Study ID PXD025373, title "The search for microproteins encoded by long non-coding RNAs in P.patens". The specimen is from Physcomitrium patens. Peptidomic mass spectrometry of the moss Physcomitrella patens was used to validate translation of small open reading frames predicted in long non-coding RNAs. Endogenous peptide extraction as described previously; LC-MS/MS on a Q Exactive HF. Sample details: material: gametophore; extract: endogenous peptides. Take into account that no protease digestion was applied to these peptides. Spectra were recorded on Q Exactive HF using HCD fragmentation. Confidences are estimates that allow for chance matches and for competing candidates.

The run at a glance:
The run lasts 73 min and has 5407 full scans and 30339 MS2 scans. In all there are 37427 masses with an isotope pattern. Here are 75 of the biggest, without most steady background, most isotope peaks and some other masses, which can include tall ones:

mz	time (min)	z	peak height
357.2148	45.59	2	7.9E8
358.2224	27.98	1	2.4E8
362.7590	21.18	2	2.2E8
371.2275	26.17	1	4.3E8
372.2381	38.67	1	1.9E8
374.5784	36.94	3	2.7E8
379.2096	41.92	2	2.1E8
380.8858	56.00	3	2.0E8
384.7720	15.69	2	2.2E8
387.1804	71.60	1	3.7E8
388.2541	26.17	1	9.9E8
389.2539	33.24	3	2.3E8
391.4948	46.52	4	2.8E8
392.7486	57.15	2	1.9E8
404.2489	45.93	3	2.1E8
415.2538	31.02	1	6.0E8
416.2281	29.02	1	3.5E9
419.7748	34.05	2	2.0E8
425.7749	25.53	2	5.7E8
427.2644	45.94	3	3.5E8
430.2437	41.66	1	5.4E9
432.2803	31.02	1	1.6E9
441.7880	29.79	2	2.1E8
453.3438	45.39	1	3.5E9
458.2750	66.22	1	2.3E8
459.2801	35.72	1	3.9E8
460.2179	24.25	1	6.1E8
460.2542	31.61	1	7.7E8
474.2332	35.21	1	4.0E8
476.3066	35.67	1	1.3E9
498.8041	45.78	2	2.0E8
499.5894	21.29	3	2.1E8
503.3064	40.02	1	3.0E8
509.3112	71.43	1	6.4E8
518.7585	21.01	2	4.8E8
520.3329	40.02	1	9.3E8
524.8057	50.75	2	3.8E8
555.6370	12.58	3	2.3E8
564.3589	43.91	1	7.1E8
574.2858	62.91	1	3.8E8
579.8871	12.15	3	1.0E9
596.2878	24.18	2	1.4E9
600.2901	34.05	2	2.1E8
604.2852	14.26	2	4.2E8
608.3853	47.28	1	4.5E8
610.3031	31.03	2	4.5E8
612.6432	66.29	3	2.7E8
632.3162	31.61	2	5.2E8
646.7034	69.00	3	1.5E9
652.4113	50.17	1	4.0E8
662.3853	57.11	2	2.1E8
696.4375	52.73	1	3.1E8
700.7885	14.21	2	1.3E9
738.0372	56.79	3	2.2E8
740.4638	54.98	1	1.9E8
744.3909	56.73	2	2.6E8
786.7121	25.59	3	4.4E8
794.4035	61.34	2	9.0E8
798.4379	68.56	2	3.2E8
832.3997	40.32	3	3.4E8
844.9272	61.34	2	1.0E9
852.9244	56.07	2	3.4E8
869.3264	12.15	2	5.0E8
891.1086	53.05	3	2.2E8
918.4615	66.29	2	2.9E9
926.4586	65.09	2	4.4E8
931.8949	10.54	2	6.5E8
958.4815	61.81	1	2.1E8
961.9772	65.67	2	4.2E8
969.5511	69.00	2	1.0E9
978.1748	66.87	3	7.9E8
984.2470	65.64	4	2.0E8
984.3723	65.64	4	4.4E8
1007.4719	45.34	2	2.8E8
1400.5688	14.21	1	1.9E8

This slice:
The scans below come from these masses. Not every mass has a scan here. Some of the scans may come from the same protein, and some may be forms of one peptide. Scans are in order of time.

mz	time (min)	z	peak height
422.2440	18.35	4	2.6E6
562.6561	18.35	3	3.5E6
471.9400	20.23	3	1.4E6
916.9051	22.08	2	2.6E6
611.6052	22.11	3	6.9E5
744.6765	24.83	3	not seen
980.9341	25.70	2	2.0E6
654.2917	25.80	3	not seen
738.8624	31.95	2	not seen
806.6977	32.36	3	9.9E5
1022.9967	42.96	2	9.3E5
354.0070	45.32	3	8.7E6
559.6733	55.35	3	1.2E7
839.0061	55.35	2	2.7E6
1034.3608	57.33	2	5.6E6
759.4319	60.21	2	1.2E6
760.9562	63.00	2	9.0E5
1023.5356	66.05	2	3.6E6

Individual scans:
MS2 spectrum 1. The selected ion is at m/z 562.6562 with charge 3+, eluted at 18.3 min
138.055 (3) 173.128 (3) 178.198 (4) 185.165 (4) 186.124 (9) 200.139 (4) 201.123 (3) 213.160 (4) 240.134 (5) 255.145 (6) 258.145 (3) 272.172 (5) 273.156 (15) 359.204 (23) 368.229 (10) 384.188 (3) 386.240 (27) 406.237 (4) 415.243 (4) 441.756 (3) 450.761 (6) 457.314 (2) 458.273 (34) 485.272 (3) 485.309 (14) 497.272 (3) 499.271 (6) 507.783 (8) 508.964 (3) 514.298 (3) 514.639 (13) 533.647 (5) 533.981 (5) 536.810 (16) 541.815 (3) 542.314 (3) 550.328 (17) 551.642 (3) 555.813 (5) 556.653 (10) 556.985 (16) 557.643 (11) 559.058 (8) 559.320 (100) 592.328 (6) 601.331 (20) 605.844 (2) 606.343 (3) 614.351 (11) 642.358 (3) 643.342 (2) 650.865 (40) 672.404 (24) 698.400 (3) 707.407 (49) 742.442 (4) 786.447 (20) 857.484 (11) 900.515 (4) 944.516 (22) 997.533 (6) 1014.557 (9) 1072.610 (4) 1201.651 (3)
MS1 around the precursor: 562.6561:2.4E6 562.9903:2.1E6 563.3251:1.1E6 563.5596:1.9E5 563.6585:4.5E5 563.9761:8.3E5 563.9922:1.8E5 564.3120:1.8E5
Match: SGKLVEKSANITVSPR (99%)
Source protein: Photosystem I reaction center subunit III (LOC112295343, A0A2K1J0L9)
Assignments:
y2 +PR: 272.17
y3 +S: 359.20
y4 +V: 458.27
y5 +T: 559.32
y6 +I: 672.40
y7 +N: 786.45
y8 +A: 857.48
y9 +S: 944.52
y10 +K: 1072.61
y10++: 536.81
y11 +E: 1201.65
y11++: 601.33
y12++ +V: 650.87
y13++ +L: 707.41
y14+++ +K: 514.64
y15+++ +G: 533.65
b3 +SGK: 273.16
b4 +L: 386.24
b5 +V: 485.31
b6 +E: 614.35
b7 +K: 742.44
b8++ +S: 415.24
b9 +A: 900.52
b9++: 450.76
b10 +N: 1014.56
b10++: 507.78
y11-H2O++: 592.33
y12-NH3++: 642.36
y13-H2O++: 698.40
b3-H2O: 255.15
b4-H2O: 368.23
b8-H2O++: 406.24
b9-H2O++: 441.76
b10-NH3: 997.53
b10-NH3++: 499.27
b11-NH3++: 555.81
b12-H2O++: 605.84
a5: 457.31
prec-H2O+++: 556.65
prec-NH3+++: 556.99
int TV-CO: 173.13
int LV-CO: 185.17
int GK: 186.12
int TV: 201.12
int LV: 213.16
int EK-H2O: 240.13
int EK: 258.15
y15+++ isotope: 533.98
b12-H2O++ isotope: 606.34

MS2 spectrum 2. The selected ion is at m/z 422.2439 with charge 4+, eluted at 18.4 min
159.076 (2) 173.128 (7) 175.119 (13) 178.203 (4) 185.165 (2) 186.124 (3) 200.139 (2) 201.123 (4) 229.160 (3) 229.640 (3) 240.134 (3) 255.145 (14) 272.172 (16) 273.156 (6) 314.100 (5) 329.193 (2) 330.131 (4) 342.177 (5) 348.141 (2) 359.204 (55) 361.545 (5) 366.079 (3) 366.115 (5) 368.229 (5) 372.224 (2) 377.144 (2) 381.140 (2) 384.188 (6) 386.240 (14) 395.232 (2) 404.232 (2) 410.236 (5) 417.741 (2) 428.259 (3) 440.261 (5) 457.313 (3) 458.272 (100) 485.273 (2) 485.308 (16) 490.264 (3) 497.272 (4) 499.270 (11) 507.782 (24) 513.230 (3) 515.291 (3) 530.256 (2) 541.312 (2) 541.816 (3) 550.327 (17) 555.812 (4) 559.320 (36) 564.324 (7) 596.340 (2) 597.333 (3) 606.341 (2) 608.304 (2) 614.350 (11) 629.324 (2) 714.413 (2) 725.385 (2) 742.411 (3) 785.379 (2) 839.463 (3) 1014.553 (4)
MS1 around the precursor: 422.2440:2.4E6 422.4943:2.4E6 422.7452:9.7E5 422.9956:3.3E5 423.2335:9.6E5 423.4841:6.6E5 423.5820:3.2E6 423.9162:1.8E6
Same neutral mass as scan 1, at another charge and at about the same time. Recurring here: scan 1's b5, b6, b10, b10++, y2, y3, y4 and y5.
Match: SGKLVEKSANITVSPR (99%)
Source protein: Photosystem I reaction center subunit III (LOC112295343, A0A2K1J0L9)
Assignments:
y1 +R: 175.12
y2 +P: 272.17
y3 +S: 359.20
y4 +V: 458.27
y4++: 229.64
y5 +T: 559.32
b3 +SGK: 273.16
b4 +L: 386.24
b5 +V: 485.31
b6 +E: 614.35
b10: 1014.55
b10++: 507.78
b11++ +I: 564.32
b12+++ +T: 410.24
y3-NH3: 342.18
y4-H2O: 440.26
y5-H2O: 541.31
b3-H2O: 255.15
b4-H2O: 368.23
b6-H2O: 596.34
b10-NH3++: 499.27
b11-NH3++: 555.81
b12-NH3++: 606.34
a5: 457.31
prec-H2O++++: 417.74
int SA: 159.08
int TV-CO: 173.13
int GK: 186.12
int TV: 201.12

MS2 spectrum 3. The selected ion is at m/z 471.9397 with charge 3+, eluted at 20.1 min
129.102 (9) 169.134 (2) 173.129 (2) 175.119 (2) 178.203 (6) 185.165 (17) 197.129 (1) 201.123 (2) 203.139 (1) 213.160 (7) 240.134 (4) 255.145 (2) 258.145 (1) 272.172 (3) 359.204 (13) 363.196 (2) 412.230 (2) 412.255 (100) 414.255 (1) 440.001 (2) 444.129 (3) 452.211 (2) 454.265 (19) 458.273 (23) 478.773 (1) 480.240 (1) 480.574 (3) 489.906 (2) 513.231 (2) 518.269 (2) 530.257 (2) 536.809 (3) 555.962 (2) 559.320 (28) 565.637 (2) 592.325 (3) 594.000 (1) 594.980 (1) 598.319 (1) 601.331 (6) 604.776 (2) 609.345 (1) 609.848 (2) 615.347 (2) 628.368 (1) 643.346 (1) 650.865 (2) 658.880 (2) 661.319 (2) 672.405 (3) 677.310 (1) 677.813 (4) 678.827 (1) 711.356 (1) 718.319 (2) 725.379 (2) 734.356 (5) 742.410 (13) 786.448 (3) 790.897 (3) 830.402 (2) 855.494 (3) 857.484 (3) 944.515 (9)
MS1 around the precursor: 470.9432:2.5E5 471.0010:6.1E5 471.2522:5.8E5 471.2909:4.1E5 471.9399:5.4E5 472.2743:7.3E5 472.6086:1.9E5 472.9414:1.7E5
Compared with scan 2, the neutral mass is about 272.15 Da lighter. Shared peaks include scan 2's y1, y2, y3, y4 and y5. Shifted by that mass: scan 2's b5 to 213.16 (b2 here), b10 to 742.41 (b7 here).
Match: LVEKSANITVSPR (99%)
Source protein: Photosystem I reaction center subunit III (LOC112295343, A0A2K1J0L9)
Assignments:
y1 +R: 175.12
y2 +P: 272.17
y3 +S: 359.20
y4 +V: 458.27
y5 +T: 559.32
y6 +I: 672.41
y7 +N: 786.45
y8 +A: 857.48
y9 +S: 944.52
y10++ +K: 536.81
y11++ +E: 601.33
y12++ +V: 650.87
b2 +LV: 213.16
b6: 628.37
b7 +N: 742.41
b8 +I: 855.49
b9++ +T: 478.77
y2-NH3: 255.15
y11-H2O++: 592.33
b7-NH3: 725.38
b7-NH3++: 363.20
a2: 185.17
int TV-CO: 173.13
int TV: 201.12
int EK-H2O: 240.13
int EK: 258.15

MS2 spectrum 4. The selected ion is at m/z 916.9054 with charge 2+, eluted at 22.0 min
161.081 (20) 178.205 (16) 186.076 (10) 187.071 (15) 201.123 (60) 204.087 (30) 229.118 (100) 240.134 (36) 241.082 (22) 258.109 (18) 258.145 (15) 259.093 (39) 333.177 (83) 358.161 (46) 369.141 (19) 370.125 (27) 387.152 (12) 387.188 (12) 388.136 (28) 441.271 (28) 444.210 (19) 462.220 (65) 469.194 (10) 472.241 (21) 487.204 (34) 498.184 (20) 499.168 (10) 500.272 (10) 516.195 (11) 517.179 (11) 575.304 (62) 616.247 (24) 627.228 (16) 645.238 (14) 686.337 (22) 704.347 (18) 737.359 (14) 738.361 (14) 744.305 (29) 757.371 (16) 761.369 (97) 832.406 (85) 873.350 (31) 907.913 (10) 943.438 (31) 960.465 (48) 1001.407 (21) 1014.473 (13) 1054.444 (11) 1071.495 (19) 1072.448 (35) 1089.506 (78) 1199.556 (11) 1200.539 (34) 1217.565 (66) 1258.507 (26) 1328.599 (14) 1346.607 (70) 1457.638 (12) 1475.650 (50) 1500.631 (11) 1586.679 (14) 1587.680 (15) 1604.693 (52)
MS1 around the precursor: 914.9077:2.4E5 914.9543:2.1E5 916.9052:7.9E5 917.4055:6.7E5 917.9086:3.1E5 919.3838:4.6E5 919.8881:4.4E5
Match: VEEEEQEQAGEIEKEG (99%)
Source protein: Calnexin (LOC112279926, A0A2K1KUN5)
Assignments:
y3 +KEG: 333.18
y4 +E: 462.22
y5 +I: 575.30
y6 +E: 704.35
y7 +G: 761.37
y8 +A: 832.41
y9 +Q: 960.47
y10 +E: 1089.51
y11 +Q: 1217.57
y12 +E: 1346.61
y13 +E: 1475.65
y14 +E: 1604.69
b2 +VE: 229.12
b3 +E: 358.16
b4 +E: 487.20
b5 +E: 616.25
b6 +Q: 744.31
b7 +E: 873.35
b8 +Q: 1001.41
b9 +A: 1072.45
b11 +GE: 1258.51
b13 +IE: 1500.63
y2-H2O: 187.07
y4-H2O: 444.21
y6-H2O: 686.34
y9-NH3: 943.44
y10-H2O: 1071.50
y11-H2O: 1199.56
y11-NH3: 1200.54
y12-H2O: 1328.60
y13-H2O: 1457.64
y14-H2O: 1586.68
y14-NH3: 1587.68
b4-H2O: 469.19
a2: 201.12
int EK-H2O: 240.13
int EE-H2O: 241.08
int EQ: 258.11
int EK: 258.15
int EE: 259.09
int EEQ-H2O: 369.14
int EEE-H2O: 370.13
int EEQ: 387.15
int EKE: 387.19
int EEE: 388.14
int EIEK: 500.27
int EEEQ: 516.20
int EEEE: 517.18

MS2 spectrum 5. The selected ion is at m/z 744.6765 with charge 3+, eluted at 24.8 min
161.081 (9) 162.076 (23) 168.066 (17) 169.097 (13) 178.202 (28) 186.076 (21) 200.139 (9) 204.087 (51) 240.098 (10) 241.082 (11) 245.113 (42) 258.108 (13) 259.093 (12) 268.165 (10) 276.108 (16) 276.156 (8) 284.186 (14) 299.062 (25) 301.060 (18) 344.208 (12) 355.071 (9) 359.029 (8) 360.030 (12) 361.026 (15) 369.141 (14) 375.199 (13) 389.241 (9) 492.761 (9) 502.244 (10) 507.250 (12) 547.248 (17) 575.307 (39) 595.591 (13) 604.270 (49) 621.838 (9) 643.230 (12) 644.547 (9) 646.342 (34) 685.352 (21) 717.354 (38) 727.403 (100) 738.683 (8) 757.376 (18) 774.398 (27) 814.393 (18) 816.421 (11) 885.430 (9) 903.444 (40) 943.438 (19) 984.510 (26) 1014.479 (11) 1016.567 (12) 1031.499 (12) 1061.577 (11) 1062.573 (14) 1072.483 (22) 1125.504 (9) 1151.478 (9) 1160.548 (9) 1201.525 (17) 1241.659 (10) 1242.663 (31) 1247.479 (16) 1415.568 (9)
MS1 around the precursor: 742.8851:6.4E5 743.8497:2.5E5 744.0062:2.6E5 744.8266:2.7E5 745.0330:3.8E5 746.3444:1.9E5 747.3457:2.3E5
Match: AKEEQVEEEEQEQAGEIEK (99%)
Source protein: Calnexin (LOC112279926, A0A2K1KUN5)
Assignments:
y2 +EK: 276.16
y3 +I: 389.24
y5 +GE: 575.31
y6 +A: 646.34
y7 +Q: 774.40
y8 +E: 903.44
y9 +Q: 1031.50
y10 +E: 1160.55
b2 +AK: 200.14
b6: 685.35
b7 +E: 814.39
b8 +E: 943.44
b9 +E: 1072.48
b10 +E: 1201.53
y7-NH3: 757.38
y8-H2O: 885.43
y9-NH3: 1014.48
y9-H2O++: 507.25
int AGE-H2O: 240.10
int AGE: 258.11
Further peaks fit a co-eluting peptide: GNSPGNSGGSESSEPAVIGGDARE [z=3] - y3 375.20, y5 547.25, y6 604.27, y7 717.35, y8 816.42, y10 984.51, b14 1247.48, b16 1415.57

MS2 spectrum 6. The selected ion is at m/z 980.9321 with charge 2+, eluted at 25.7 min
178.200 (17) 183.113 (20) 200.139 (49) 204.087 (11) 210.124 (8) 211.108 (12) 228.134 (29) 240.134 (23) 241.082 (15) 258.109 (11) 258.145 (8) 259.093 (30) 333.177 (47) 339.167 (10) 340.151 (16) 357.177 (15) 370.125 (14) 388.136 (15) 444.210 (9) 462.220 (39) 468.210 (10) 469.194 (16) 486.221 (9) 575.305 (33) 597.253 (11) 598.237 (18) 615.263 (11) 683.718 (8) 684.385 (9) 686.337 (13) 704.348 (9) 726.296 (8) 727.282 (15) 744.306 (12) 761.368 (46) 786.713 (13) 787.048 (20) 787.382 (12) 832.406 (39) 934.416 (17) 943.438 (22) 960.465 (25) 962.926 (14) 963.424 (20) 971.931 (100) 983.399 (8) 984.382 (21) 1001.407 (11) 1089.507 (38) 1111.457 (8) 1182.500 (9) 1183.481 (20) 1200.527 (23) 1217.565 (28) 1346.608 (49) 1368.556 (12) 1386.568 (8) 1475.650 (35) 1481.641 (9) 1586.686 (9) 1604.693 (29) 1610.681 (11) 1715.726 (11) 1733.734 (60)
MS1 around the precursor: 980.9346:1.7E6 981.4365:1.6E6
Compared with scan 4, this peptide measures about 128.05 Da heavier. The peaks in common include scan 4's y7, y8, y9, y10, y11, y12, y13 and y14. Moved by the same mass: scan 4's b2 to 357.18 (b3 here), b3 to 486.22 (b4 here), b4 to 615.26 (b5 here), b5 to 744.31 (b6 here), b7 to 1001.41 (b8 here).
Match: QVEEEEQEQAGEIEKEG (99%)
Source protein: Calnexin (LOC112279926, A0A2K1KUN5)
Assignments:
y3 +KEG: 333.18
y4 +E: 462.22
y5 +I: 575.31
y6 +E: 704.35
y7 +G: 761.37
y8 +A: 832.41
y9 +Q: 960.47
y10 +E: 1089.51
y11 +Q: 1217.57
y12 +E: 1346.61
y13 +E: 1475.65
y14 +E: 1604.69
y15 +E: 1733.73
b2 +QV: 228.13
b3 +E: 357.18
b4 +E: 486.22
b5 +E: 615.26
b6 +E: 744.31
b8 +QE: 1001.41
b12: 1386.57
y4-H2O: 444.21
y6-H2O: 686.34
y9-NH3: 943.44
y14-H2O: 1586.69
y15-H2O: 1715.73
b2-H2O: 210.12
b2-NH3: 211.11
b3-H2O: 339.17
b3-NH3: 340.15
b4-H2O: 468.21
b4-NH3: 469.19
b5-H2O: 597.25
b5-NH3: 598.24
b6-H2O: 726.30
b6-NH3: 727.28
b8-H2O: 983.40
b8-NH3: 984.38
b9-H2O: 1111.46
b10-H2O: 1182.50
b10-NH3: 1183.48
b12-H2O: 1368.56
b13-H2O: 1481.64
b14-H2O: 1610.68
b16-H2O++: 934.42
a2: 200.14
prec-H2O++: 971.93
int EK-H2O: 240.13
int EE-H2O: 241.08
int EQ: 258.11
int EK: 258.15
int EE: 259.09
int EEE-H2O: 370.13
int EEE: 388.14

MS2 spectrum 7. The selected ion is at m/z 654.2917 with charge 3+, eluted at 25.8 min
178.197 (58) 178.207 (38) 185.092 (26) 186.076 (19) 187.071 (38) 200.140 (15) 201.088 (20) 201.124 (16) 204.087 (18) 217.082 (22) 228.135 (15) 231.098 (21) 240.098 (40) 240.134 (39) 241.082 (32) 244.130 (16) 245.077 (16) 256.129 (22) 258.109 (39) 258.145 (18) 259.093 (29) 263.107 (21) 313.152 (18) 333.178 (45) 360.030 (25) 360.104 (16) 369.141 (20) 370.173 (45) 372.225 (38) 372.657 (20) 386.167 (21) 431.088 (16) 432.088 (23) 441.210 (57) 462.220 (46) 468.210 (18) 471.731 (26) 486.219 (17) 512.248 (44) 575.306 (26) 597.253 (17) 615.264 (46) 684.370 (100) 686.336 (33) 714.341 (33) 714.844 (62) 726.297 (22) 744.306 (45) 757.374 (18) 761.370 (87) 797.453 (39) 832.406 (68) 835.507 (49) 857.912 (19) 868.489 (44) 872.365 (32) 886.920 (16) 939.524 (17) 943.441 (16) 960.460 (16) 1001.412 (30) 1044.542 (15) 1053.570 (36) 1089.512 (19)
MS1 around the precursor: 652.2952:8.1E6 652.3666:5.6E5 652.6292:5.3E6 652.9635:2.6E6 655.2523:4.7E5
The same neutral mass as scan 6, at another charge and at about the same time. Recurring here: scan 6's b8, y3, y4, y5, y7, y8, y9 and y10.
Match: QVEEEEQEQAGEIEKEG (99%)
Source protein: Calnexin (LOC112279926, A0A2K1KUN5)
Assignments:
y3 +KEG: 333.18
y4 +E: 462.22
y5 +I: 575.31
y7 +GE: 761.37
y8 +A: 832.41
y9 +Q: 960.46
y10 +E: 1089.51
b2 +QV: 228.14
b4 +EE: 486.22
b5 +E: 615.26
b6 +E: 744.31
b7 +Q: 872.37
b8 +E: 1001.41
y2-H2O: 187.07
y6-H2O: 686.34
y9-NH3: 943.44
y9-H2O++: 471.73
b4-H2O: 468.21
b5-H2O: 597.25
b6-H2O: 726.30
a2: 200.14
int AGE-H2O: 240.10
int AGE: 258.11
int QEQ: 386.17

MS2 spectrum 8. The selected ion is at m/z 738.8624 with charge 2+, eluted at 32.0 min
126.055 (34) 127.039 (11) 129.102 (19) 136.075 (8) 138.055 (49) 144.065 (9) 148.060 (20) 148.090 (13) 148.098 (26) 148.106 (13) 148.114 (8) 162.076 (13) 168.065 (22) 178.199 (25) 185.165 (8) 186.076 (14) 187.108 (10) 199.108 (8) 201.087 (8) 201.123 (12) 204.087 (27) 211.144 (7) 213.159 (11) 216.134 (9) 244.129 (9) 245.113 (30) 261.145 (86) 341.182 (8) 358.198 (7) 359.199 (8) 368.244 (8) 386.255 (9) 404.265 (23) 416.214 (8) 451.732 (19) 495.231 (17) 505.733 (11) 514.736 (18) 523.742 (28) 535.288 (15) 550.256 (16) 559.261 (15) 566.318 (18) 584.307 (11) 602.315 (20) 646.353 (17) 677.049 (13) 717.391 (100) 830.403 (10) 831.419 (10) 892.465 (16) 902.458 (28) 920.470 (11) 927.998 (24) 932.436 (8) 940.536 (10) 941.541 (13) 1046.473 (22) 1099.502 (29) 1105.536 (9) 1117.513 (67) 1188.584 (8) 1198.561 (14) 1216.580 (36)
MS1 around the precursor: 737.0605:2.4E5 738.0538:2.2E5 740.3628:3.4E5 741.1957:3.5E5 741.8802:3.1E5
Match: (+42.01)-GSTSKVSAGDGGAVLE (90%)
Source protein: ATP-dependent 6-phosphofructokinase (PFK, A0A2K1J978)
Assignments:
y1 +E: 148.06
y2 +L: 261.15
b6: 602.32
b10: 932.44
b11++ +G: 495.23
b12 +G: 1046.47
b12++: 523.74
b13 +A: 1117.51
b13++: 559.26
b14 +V: 1216.58
b6-H2O: 584.31
b12-H2O++: 514.74
b13-H2O: 1099.50
b13-H2O++: 550.26
b14-H2O: 1198.56
a14: 1188.58

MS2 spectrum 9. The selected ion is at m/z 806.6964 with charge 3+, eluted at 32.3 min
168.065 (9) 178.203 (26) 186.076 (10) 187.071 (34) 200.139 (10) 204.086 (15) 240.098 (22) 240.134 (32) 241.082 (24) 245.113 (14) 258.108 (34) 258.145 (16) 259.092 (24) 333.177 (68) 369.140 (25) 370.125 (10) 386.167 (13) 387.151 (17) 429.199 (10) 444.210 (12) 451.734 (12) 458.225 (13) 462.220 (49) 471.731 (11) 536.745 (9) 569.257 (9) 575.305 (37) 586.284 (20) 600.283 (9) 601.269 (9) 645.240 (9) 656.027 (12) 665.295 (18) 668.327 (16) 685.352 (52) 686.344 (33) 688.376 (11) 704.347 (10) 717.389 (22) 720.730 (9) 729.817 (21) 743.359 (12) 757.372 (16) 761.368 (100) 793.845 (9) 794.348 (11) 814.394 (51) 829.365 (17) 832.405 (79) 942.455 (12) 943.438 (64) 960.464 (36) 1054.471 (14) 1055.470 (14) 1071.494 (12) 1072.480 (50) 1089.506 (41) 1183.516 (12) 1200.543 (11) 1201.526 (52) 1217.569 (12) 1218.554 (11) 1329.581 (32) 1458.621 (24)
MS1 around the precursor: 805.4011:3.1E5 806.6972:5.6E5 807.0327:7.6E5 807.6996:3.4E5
Relative to scan 5, the neutral mass is about 186.06 Da heavier. Recurring here: scan 5's b2, b6, b7, b8, b9 and b10. Moved by the same mass: that scan's y2 to 462.22 (y4 here), y3 to 575.31 (y5 here), y5 to 761.37 (y7 here), y6 to 832.41 (y8 here), y7 to 960.46 (y9 here).
Match: AKEEQVEEEEQEQAGEIEKEG (99%)
Source protein: Calnexin (LOC112279926, A0A2K1KUN5)
Assignments:
y3 +KEG: 333.18
y4 +E: 462.22
y5 +I: 575.31
y6 +E: 704.35
y7 +G: 761.37
y8 +A: 832.41
y9 +Q: 960.46
y10 +E: 1089.51
y11 +Q: 1217.57
b2 +AK: 200.14
b4 +EE: 458.23
b5 +Q: 586.28
b6 +V: 685.35
b7 +E: 814.39
b8 +E: 943.44
b9 +E: 1072.48
b9++: 536.75
b10 +E: 1201.53
b10++: 601.27
b11 +Q: 1329.58
b11++: 665.30
b12 +E: 1458.62
b12++: 729.82
b13++ +Q: 793.85
b14++ +A: 829.37
y2-H2O: 187.07
y4-H2O: 444.21
y7-H2O: 743.36
y9-H2O: 942.46
y9-H2O++: 471.73
y10-H2O: 1071.49
y11-NH3: 1200.54
y11-H2O++: 600.28
b5-NH3: 569.26
b6-NH3: 668.33
b9-H2O: 1054.47
b10-H2O: 1183.52
int EQ-H2O: 240.10
int KE-H2O: 240.13
int EE-H2O: 241.08
int EQ: 258.11
int KE: 258.15
int EE: 259.09
int EEQ-H2O: 369.14
int QEQ: 386.17
int EEQ: 387.15
int GEIE: 429.20
b13++ isotope: 794.35
b9-H2O isotope: 1055.47

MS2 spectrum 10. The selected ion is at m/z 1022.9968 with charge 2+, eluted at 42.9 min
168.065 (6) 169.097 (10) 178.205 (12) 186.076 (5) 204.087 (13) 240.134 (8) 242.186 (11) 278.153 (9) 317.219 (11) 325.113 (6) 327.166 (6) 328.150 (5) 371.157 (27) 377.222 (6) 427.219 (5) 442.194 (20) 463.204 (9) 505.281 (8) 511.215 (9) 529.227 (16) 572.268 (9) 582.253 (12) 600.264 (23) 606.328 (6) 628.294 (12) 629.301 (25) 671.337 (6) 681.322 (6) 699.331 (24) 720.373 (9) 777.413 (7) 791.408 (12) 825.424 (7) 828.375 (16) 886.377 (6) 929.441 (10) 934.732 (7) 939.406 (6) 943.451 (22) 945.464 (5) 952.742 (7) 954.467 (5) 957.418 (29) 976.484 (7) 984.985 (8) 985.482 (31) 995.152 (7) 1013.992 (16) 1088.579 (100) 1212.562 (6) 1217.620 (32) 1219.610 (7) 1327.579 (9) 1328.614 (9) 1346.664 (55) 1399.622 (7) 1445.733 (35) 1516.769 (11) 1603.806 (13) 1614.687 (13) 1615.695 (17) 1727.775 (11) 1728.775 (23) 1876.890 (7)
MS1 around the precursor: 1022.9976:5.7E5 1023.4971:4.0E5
Match: APASDSAVEEPSLANTGAVMK (99%)
Source protein: Chalcone synthase (LOC112291689, A0A2K1JIJ3)
Assignments:
y2 +MK: 278.15
y3 +V: 377.22
y5 +GA: 505.28
y6 +T: 606.33
y7 +N: 720.37
y8 +A: 791.41
y11 +PSL: 1088.58
y12 +E: 1217.62
y13 +E: 1346.66
y14 +V: 1445.73
y15 +A: 1516.77
y16 +S: 1603.81
y19 +ASD: 1876.89
b2 +AP: 169.10
b3 +A: 240.13
b4 +S: 327.17
b5 +D: 442.19
b6 +S: 529.23
b7 +A: 600.26
b8 +V: 699.33
b9 +E: 828.38
b10 +E: 957.42
b6-H2O: 511.22
b7-H2O: 582.25
b8-H2O: 681.32
b10-H2O: 939.41
a7: 572.27
a8: 671.34
prec-H2O++: 1013.99
int PASD: 371.16
int EPSL: 427.22

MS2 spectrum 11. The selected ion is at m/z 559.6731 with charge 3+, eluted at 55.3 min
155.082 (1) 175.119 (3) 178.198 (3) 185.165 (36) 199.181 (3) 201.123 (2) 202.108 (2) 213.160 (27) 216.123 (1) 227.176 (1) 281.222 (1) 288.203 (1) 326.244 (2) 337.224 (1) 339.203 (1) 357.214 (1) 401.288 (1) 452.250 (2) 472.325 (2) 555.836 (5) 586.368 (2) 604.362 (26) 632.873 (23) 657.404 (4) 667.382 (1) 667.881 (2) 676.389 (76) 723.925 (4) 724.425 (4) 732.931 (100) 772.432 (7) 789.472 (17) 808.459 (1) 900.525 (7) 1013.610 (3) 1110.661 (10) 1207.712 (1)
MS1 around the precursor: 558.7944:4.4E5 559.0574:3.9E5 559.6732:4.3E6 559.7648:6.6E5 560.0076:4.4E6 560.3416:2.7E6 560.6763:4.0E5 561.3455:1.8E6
Match: VLISGPPIKDANALLR (99%)
Source protein: peptidylprolyl isomerase (LOC112286976, A0A7I4ELL7)
Assignments:
y1 +R: 175.12
y2 +L: 288.20
y3 +L: 401.29
y4 +A: 472.33
y5 +N: 586.37
y6 +A: 657.40
y7 +D: 772.43
y8 +K: 900.53
y9 +I: 1013.61
y10 +P: 1110.66
y10++: 555.84
y11 +P: 1207.71
y11++: 604.36
y12++ +G: 632.87
y13++ +S: 676.39
y14++ +I: 732.93
y15++ +L: 789.47
b2 +VL: 213.16
b3 +I: 326.24
y13-H2O++: 667.38
y13-NH3++: 667.88
y14-H2O++: 723.93
a2: 185.17
int GP: 155.08
int LI-CO: 199.18
int IS: 201.12
int LI: 227.18
int IKD: 357.21
y14-H2O++ isotope: 724.43

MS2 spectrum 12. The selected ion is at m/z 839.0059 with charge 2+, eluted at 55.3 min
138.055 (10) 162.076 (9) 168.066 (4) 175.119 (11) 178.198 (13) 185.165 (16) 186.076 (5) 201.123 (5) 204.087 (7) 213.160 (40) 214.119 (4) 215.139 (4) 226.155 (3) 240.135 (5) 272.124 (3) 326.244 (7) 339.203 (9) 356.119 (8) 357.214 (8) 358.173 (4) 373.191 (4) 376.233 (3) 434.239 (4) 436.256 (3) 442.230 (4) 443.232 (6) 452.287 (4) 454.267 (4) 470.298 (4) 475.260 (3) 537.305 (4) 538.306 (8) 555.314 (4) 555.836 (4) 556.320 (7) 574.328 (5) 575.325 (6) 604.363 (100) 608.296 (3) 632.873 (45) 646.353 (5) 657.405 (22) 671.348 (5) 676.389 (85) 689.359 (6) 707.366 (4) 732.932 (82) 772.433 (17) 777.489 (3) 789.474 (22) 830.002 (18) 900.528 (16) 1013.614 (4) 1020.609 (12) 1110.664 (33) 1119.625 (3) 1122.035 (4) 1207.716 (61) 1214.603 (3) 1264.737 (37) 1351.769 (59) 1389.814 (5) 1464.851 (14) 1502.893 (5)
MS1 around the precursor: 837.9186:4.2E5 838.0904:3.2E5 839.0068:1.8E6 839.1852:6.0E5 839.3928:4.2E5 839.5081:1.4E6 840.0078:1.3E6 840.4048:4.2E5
Same neutral mass as scan 11, at another charge and at about the same time. Shared peaks include that scan's y10, y10++, y11, y11++, y12++, y13++, y14++ and y15++.
Match: VLISGPPIKDANALLR (99%)
Source protein: peptidylprolyl isomerase (LOC112286976, A0A7I4ELL7)
Assignments:
y1 +R: 175.12
y6: 657.41
y7 +D: 772.43
y8 +K: 900.53
y9 +I: 1013.61
y10 +P: 1110.66
y10++: 555.84
y11 +P: 1207.72
y11++: 604.36
y12 +G: 1264.74
y12++: 632.87
y13 +S: 1351.77
y13++: 676.39
y14 +I: 1464.85
y14++: 732.93
y15++ +L: 789.47
b2 +VL: 213.16
b3 +I: 326.24
b5 +SG: 470.30
b8 +PPI: 777.49
b10 +KD: 1020.61
b14: 1389.81
b15 +L: 1502.89
b5-H2O: 452.29
a2: 185.17
prec-H2O++: 830.00
int IS: 201.12
int IKD: 357.21
int PIKD: 454.27

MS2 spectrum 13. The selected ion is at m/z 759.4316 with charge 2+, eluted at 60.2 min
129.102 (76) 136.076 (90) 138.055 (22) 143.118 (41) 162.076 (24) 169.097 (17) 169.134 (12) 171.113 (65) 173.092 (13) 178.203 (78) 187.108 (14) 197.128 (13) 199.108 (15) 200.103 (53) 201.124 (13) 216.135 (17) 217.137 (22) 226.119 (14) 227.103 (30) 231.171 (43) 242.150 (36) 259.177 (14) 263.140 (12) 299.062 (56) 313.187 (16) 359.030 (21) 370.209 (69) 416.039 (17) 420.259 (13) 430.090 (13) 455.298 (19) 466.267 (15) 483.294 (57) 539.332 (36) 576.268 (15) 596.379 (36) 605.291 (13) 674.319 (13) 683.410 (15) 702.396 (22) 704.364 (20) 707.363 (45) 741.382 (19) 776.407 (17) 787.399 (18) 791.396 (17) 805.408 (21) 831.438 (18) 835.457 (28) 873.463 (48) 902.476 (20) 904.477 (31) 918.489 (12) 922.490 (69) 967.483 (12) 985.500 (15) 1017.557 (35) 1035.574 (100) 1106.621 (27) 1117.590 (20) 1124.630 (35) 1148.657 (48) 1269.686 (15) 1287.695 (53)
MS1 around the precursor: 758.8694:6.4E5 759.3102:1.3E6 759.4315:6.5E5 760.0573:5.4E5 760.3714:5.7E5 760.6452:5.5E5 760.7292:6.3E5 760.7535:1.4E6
Match: AVAQILSKPESYVL (99%)
Source protein: L-dopachrome isomerase (LOC112290375, A9SRE7)
Assignments:
y2 +VL: 231.17
y6: 707.36
y7 +K: 835.46
y8 +S: 922.49
y9 +L: 1035.57
y10 +I: 1148.66
b2 +AV: 171.11
b3 +A: 242.15
b4 +Q: 370.21
b5 +I: 483.29
b6 +L: 596.38
b7 +S: 683.41
b11: 1124.63
b12 +Y: 1287.70
y8-H2O: 904.48
y9-H2O: 1017.56
b5-NH3: 466.27
b11-H2O: 1106.62
b12-H2O: 1269.69
a2: 143.12
a5: 455.30
int PE-CO: 199.11
int AQ: 200.10
int LS: 201.12
int SK: 216.14
int PE: 227.10
int YV: 263.14
int AQI: 313.19
int PESYV: 576.27
imm Y: 136.08

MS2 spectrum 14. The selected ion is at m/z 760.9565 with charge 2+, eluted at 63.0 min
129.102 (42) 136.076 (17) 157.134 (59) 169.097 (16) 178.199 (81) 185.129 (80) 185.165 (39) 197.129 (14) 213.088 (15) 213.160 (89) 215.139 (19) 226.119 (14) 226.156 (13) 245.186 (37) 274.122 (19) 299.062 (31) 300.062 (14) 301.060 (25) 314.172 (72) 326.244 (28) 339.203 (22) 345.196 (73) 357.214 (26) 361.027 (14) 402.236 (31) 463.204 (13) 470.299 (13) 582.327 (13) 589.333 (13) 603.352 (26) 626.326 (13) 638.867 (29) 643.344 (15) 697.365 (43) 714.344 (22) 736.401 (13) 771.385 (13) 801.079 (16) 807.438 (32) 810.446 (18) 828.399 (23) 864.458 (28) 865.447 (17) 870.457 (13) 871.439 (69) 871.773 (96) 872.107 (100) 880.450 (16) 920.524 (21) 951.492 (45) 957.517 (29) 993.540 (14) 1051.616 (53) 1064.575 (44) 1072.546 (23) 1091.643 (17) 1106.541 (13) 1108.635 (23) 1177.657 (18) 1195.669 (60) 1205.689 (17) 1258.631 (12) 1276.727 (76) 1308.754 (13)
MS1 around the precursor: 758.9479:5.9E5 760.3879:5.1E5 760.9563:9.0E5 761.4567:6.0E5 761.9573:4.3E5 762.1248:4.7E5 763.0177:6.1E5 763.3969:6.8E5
Against scan 12, the neutral mass is about 156.10 Da lighter. The peaks in common include scan 12's b2, b3 and b5. Moved by the same mass: scan 12's y11 to 1051.62 (y10 here), y12 to 1108.64 (y11 here), y13 to 1195.67 (y12 here), y14 to 1308.75 (y13 here).
Match: VLISGPPIKDANALL (99%)
Source protein: peptidylprolyl isomerase (LOC112286976, A0A7I4ELL7)
Assignments:
y2 +LL: 245.19
y10: 1051.62
y11 +G: 1108.64
y12 +S: 1195.67
y13 +I: 1308.75
b2 +VL: 213.16
b3 +I: 326.24
b5 +SG: 470.30
b11: 1091.64
b12 +N: 1205.69
b12++: 603.35
b13 +A: 1276.73
b13++: 638.87
y12-H2O: 1177.66
y12-H2O++: 589.33
a2: 185.17
int IKD: 357.21

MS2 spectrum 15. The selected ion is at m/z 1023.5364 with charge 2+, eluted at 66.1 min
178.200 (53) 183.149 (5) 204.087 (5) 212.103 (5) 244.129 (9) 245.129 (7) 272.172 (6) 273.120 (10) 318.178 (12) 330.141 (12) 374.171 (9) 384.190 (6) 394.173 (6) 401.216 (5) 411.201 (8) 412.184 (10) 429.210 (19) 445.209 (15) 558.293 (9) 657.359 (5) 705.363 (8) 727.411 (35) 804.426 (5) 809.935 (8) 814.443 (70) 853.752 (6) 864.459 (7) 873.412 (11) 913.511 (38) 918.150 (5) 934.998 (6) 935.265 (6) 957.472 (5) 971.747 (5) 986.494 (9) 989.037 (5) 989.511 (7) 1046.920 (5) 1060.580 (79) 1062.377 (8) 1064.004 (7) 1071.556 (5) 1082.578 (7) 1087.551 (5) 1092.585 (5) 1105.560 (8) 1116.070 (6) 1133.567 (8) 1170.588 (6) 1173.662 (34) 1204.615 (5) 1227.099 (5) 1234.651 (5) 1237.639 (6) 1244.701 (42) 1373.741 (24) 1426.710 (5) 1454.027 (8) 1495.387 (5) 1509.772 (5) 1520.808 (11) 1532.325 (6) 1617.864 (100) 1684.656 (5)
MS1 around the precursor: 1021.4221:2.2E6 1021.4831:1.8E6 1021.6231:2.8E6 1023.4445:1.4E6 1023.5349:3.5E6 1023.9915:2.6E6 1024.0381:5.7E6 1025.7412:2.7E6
Match: VGSGQPFEAIFVSPTGSIRP (99%)
Source protein: Acylamino-acid-releasing enzyme (LOC112278092, A0A7I3Z8L5)
Assignments:
y2 +RP: 272.17
y7: 727.41
y8 +S: 814.44
y9 +V: 913.51
y10 +F: 1060.58
y11 +I: 1173.66
y12 +A: 1244.70
y13 +E: 1373.74
y14 +F: 1520.81
y15 +P: 1617.86
b3 +VGS: 244.13
b5 +GQ: 429.21
b9: 873.41
b10 +I: 986.49
b11 +F: 1133.57
y16-H2O++: 864.46
b5-H2O: 411.20
b5-NH3: 412.18
a5: 401.22
int PF: 245.13
int SGQ: 273.12
int GSGQ: 330.14
int PFE: 374.17
int PFEA: 445.21
int PFEAI: 558.29
int PFEAIF: 705.36

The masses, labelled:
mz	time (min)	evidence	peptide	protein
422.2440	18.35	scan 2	SGKLVEKSANITVSPR	Photosystem I reaction center subunit III (A0A2K1J0L9)
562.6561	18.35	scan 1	SGKLVEKSANITVSPR	Photosystem I reaction center subunit III (A0A2K1J0L9)
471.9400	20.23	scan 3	LVEKSANITVSPR	Photosystem I reaction center subunit III (A0A2K1J0L9)
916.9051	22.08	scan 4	VEEEEQEQAGEIEKEG	Calnexin (A0A2K1KUN5)
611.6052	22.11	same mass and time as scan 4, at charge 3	VEEEEQEQAGEIEKEG	Calnexin (A0A2K1KUN5)
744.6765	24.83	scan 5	AKEEQVEEEEQEQAGEIEK	Calnexin (A0A2K1KUN5)
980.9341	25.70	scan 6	QVEEEEQEQAGEIEKEG	Calnexin (A0A2K1KUN5)
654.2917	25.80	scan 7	QVEEEEQEQAGEIEKEG	Calnexin (A0A2K1KUN5)
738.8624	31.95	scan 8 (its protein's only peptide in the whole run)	(+42.01)-GSTSKVSAGDGGAVLE	PFK (rests on one peptide)
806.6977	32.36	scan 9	AKEEQVEEEEQEQAGEIEKEG	Calnexin (A0A2K1KUN5)
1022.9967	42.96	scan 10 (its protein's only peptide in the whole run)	APASDSAVEEPSLANTGAVMK	Chalcone synthase (A0A2K1JIJ3) (rests on one peptide)
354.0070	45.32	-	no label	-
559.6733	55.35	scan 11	VLISGPPIKDANALLR	peptidylprolyl isomerase (A0A7I4ELL7)
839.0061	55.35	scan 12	VLISGPPIKDANALLR	peptidylprolyl isomerase (A0A7I4ELL7)
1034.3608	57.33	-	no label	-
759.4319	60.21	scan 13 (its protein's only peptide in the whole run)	AVAQILSKPESYVL	L-dopachrome isomerase (A9SRE7) (rests on one peptide)
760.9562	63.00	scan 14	VLISGPPIKDANALL	peptidylprolyl isomerase (A0A7I4ELL7)
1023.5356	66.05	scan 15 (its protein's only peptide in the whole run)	VGSGQPFEAIFVSPTGSIRP	Acylamino-acid-releasing enzyme (A0A7I3Z8L5) (rests on one peptide)

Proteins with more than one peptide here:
- Scans 1, 2 and 3: 2 peptides of Photosystem I reaction center subunit III (LOC112295343, A0A2K1J0L9). These scans cover residues 231-246 of its 246 residues.
- Scans 4, 5, 6, 7 and 9: 4 peptides of Calnexin (LOC112279926, A0A2K1KUN5). These scans cover residues 518-538 of its 549 residues.
- Scans 11, 12 and 14: 2 peptides of peptidylprolyl isomerase (LOC112286976, A0A7I4ELL7). These scans cover residues 112-127 of its 484 residues.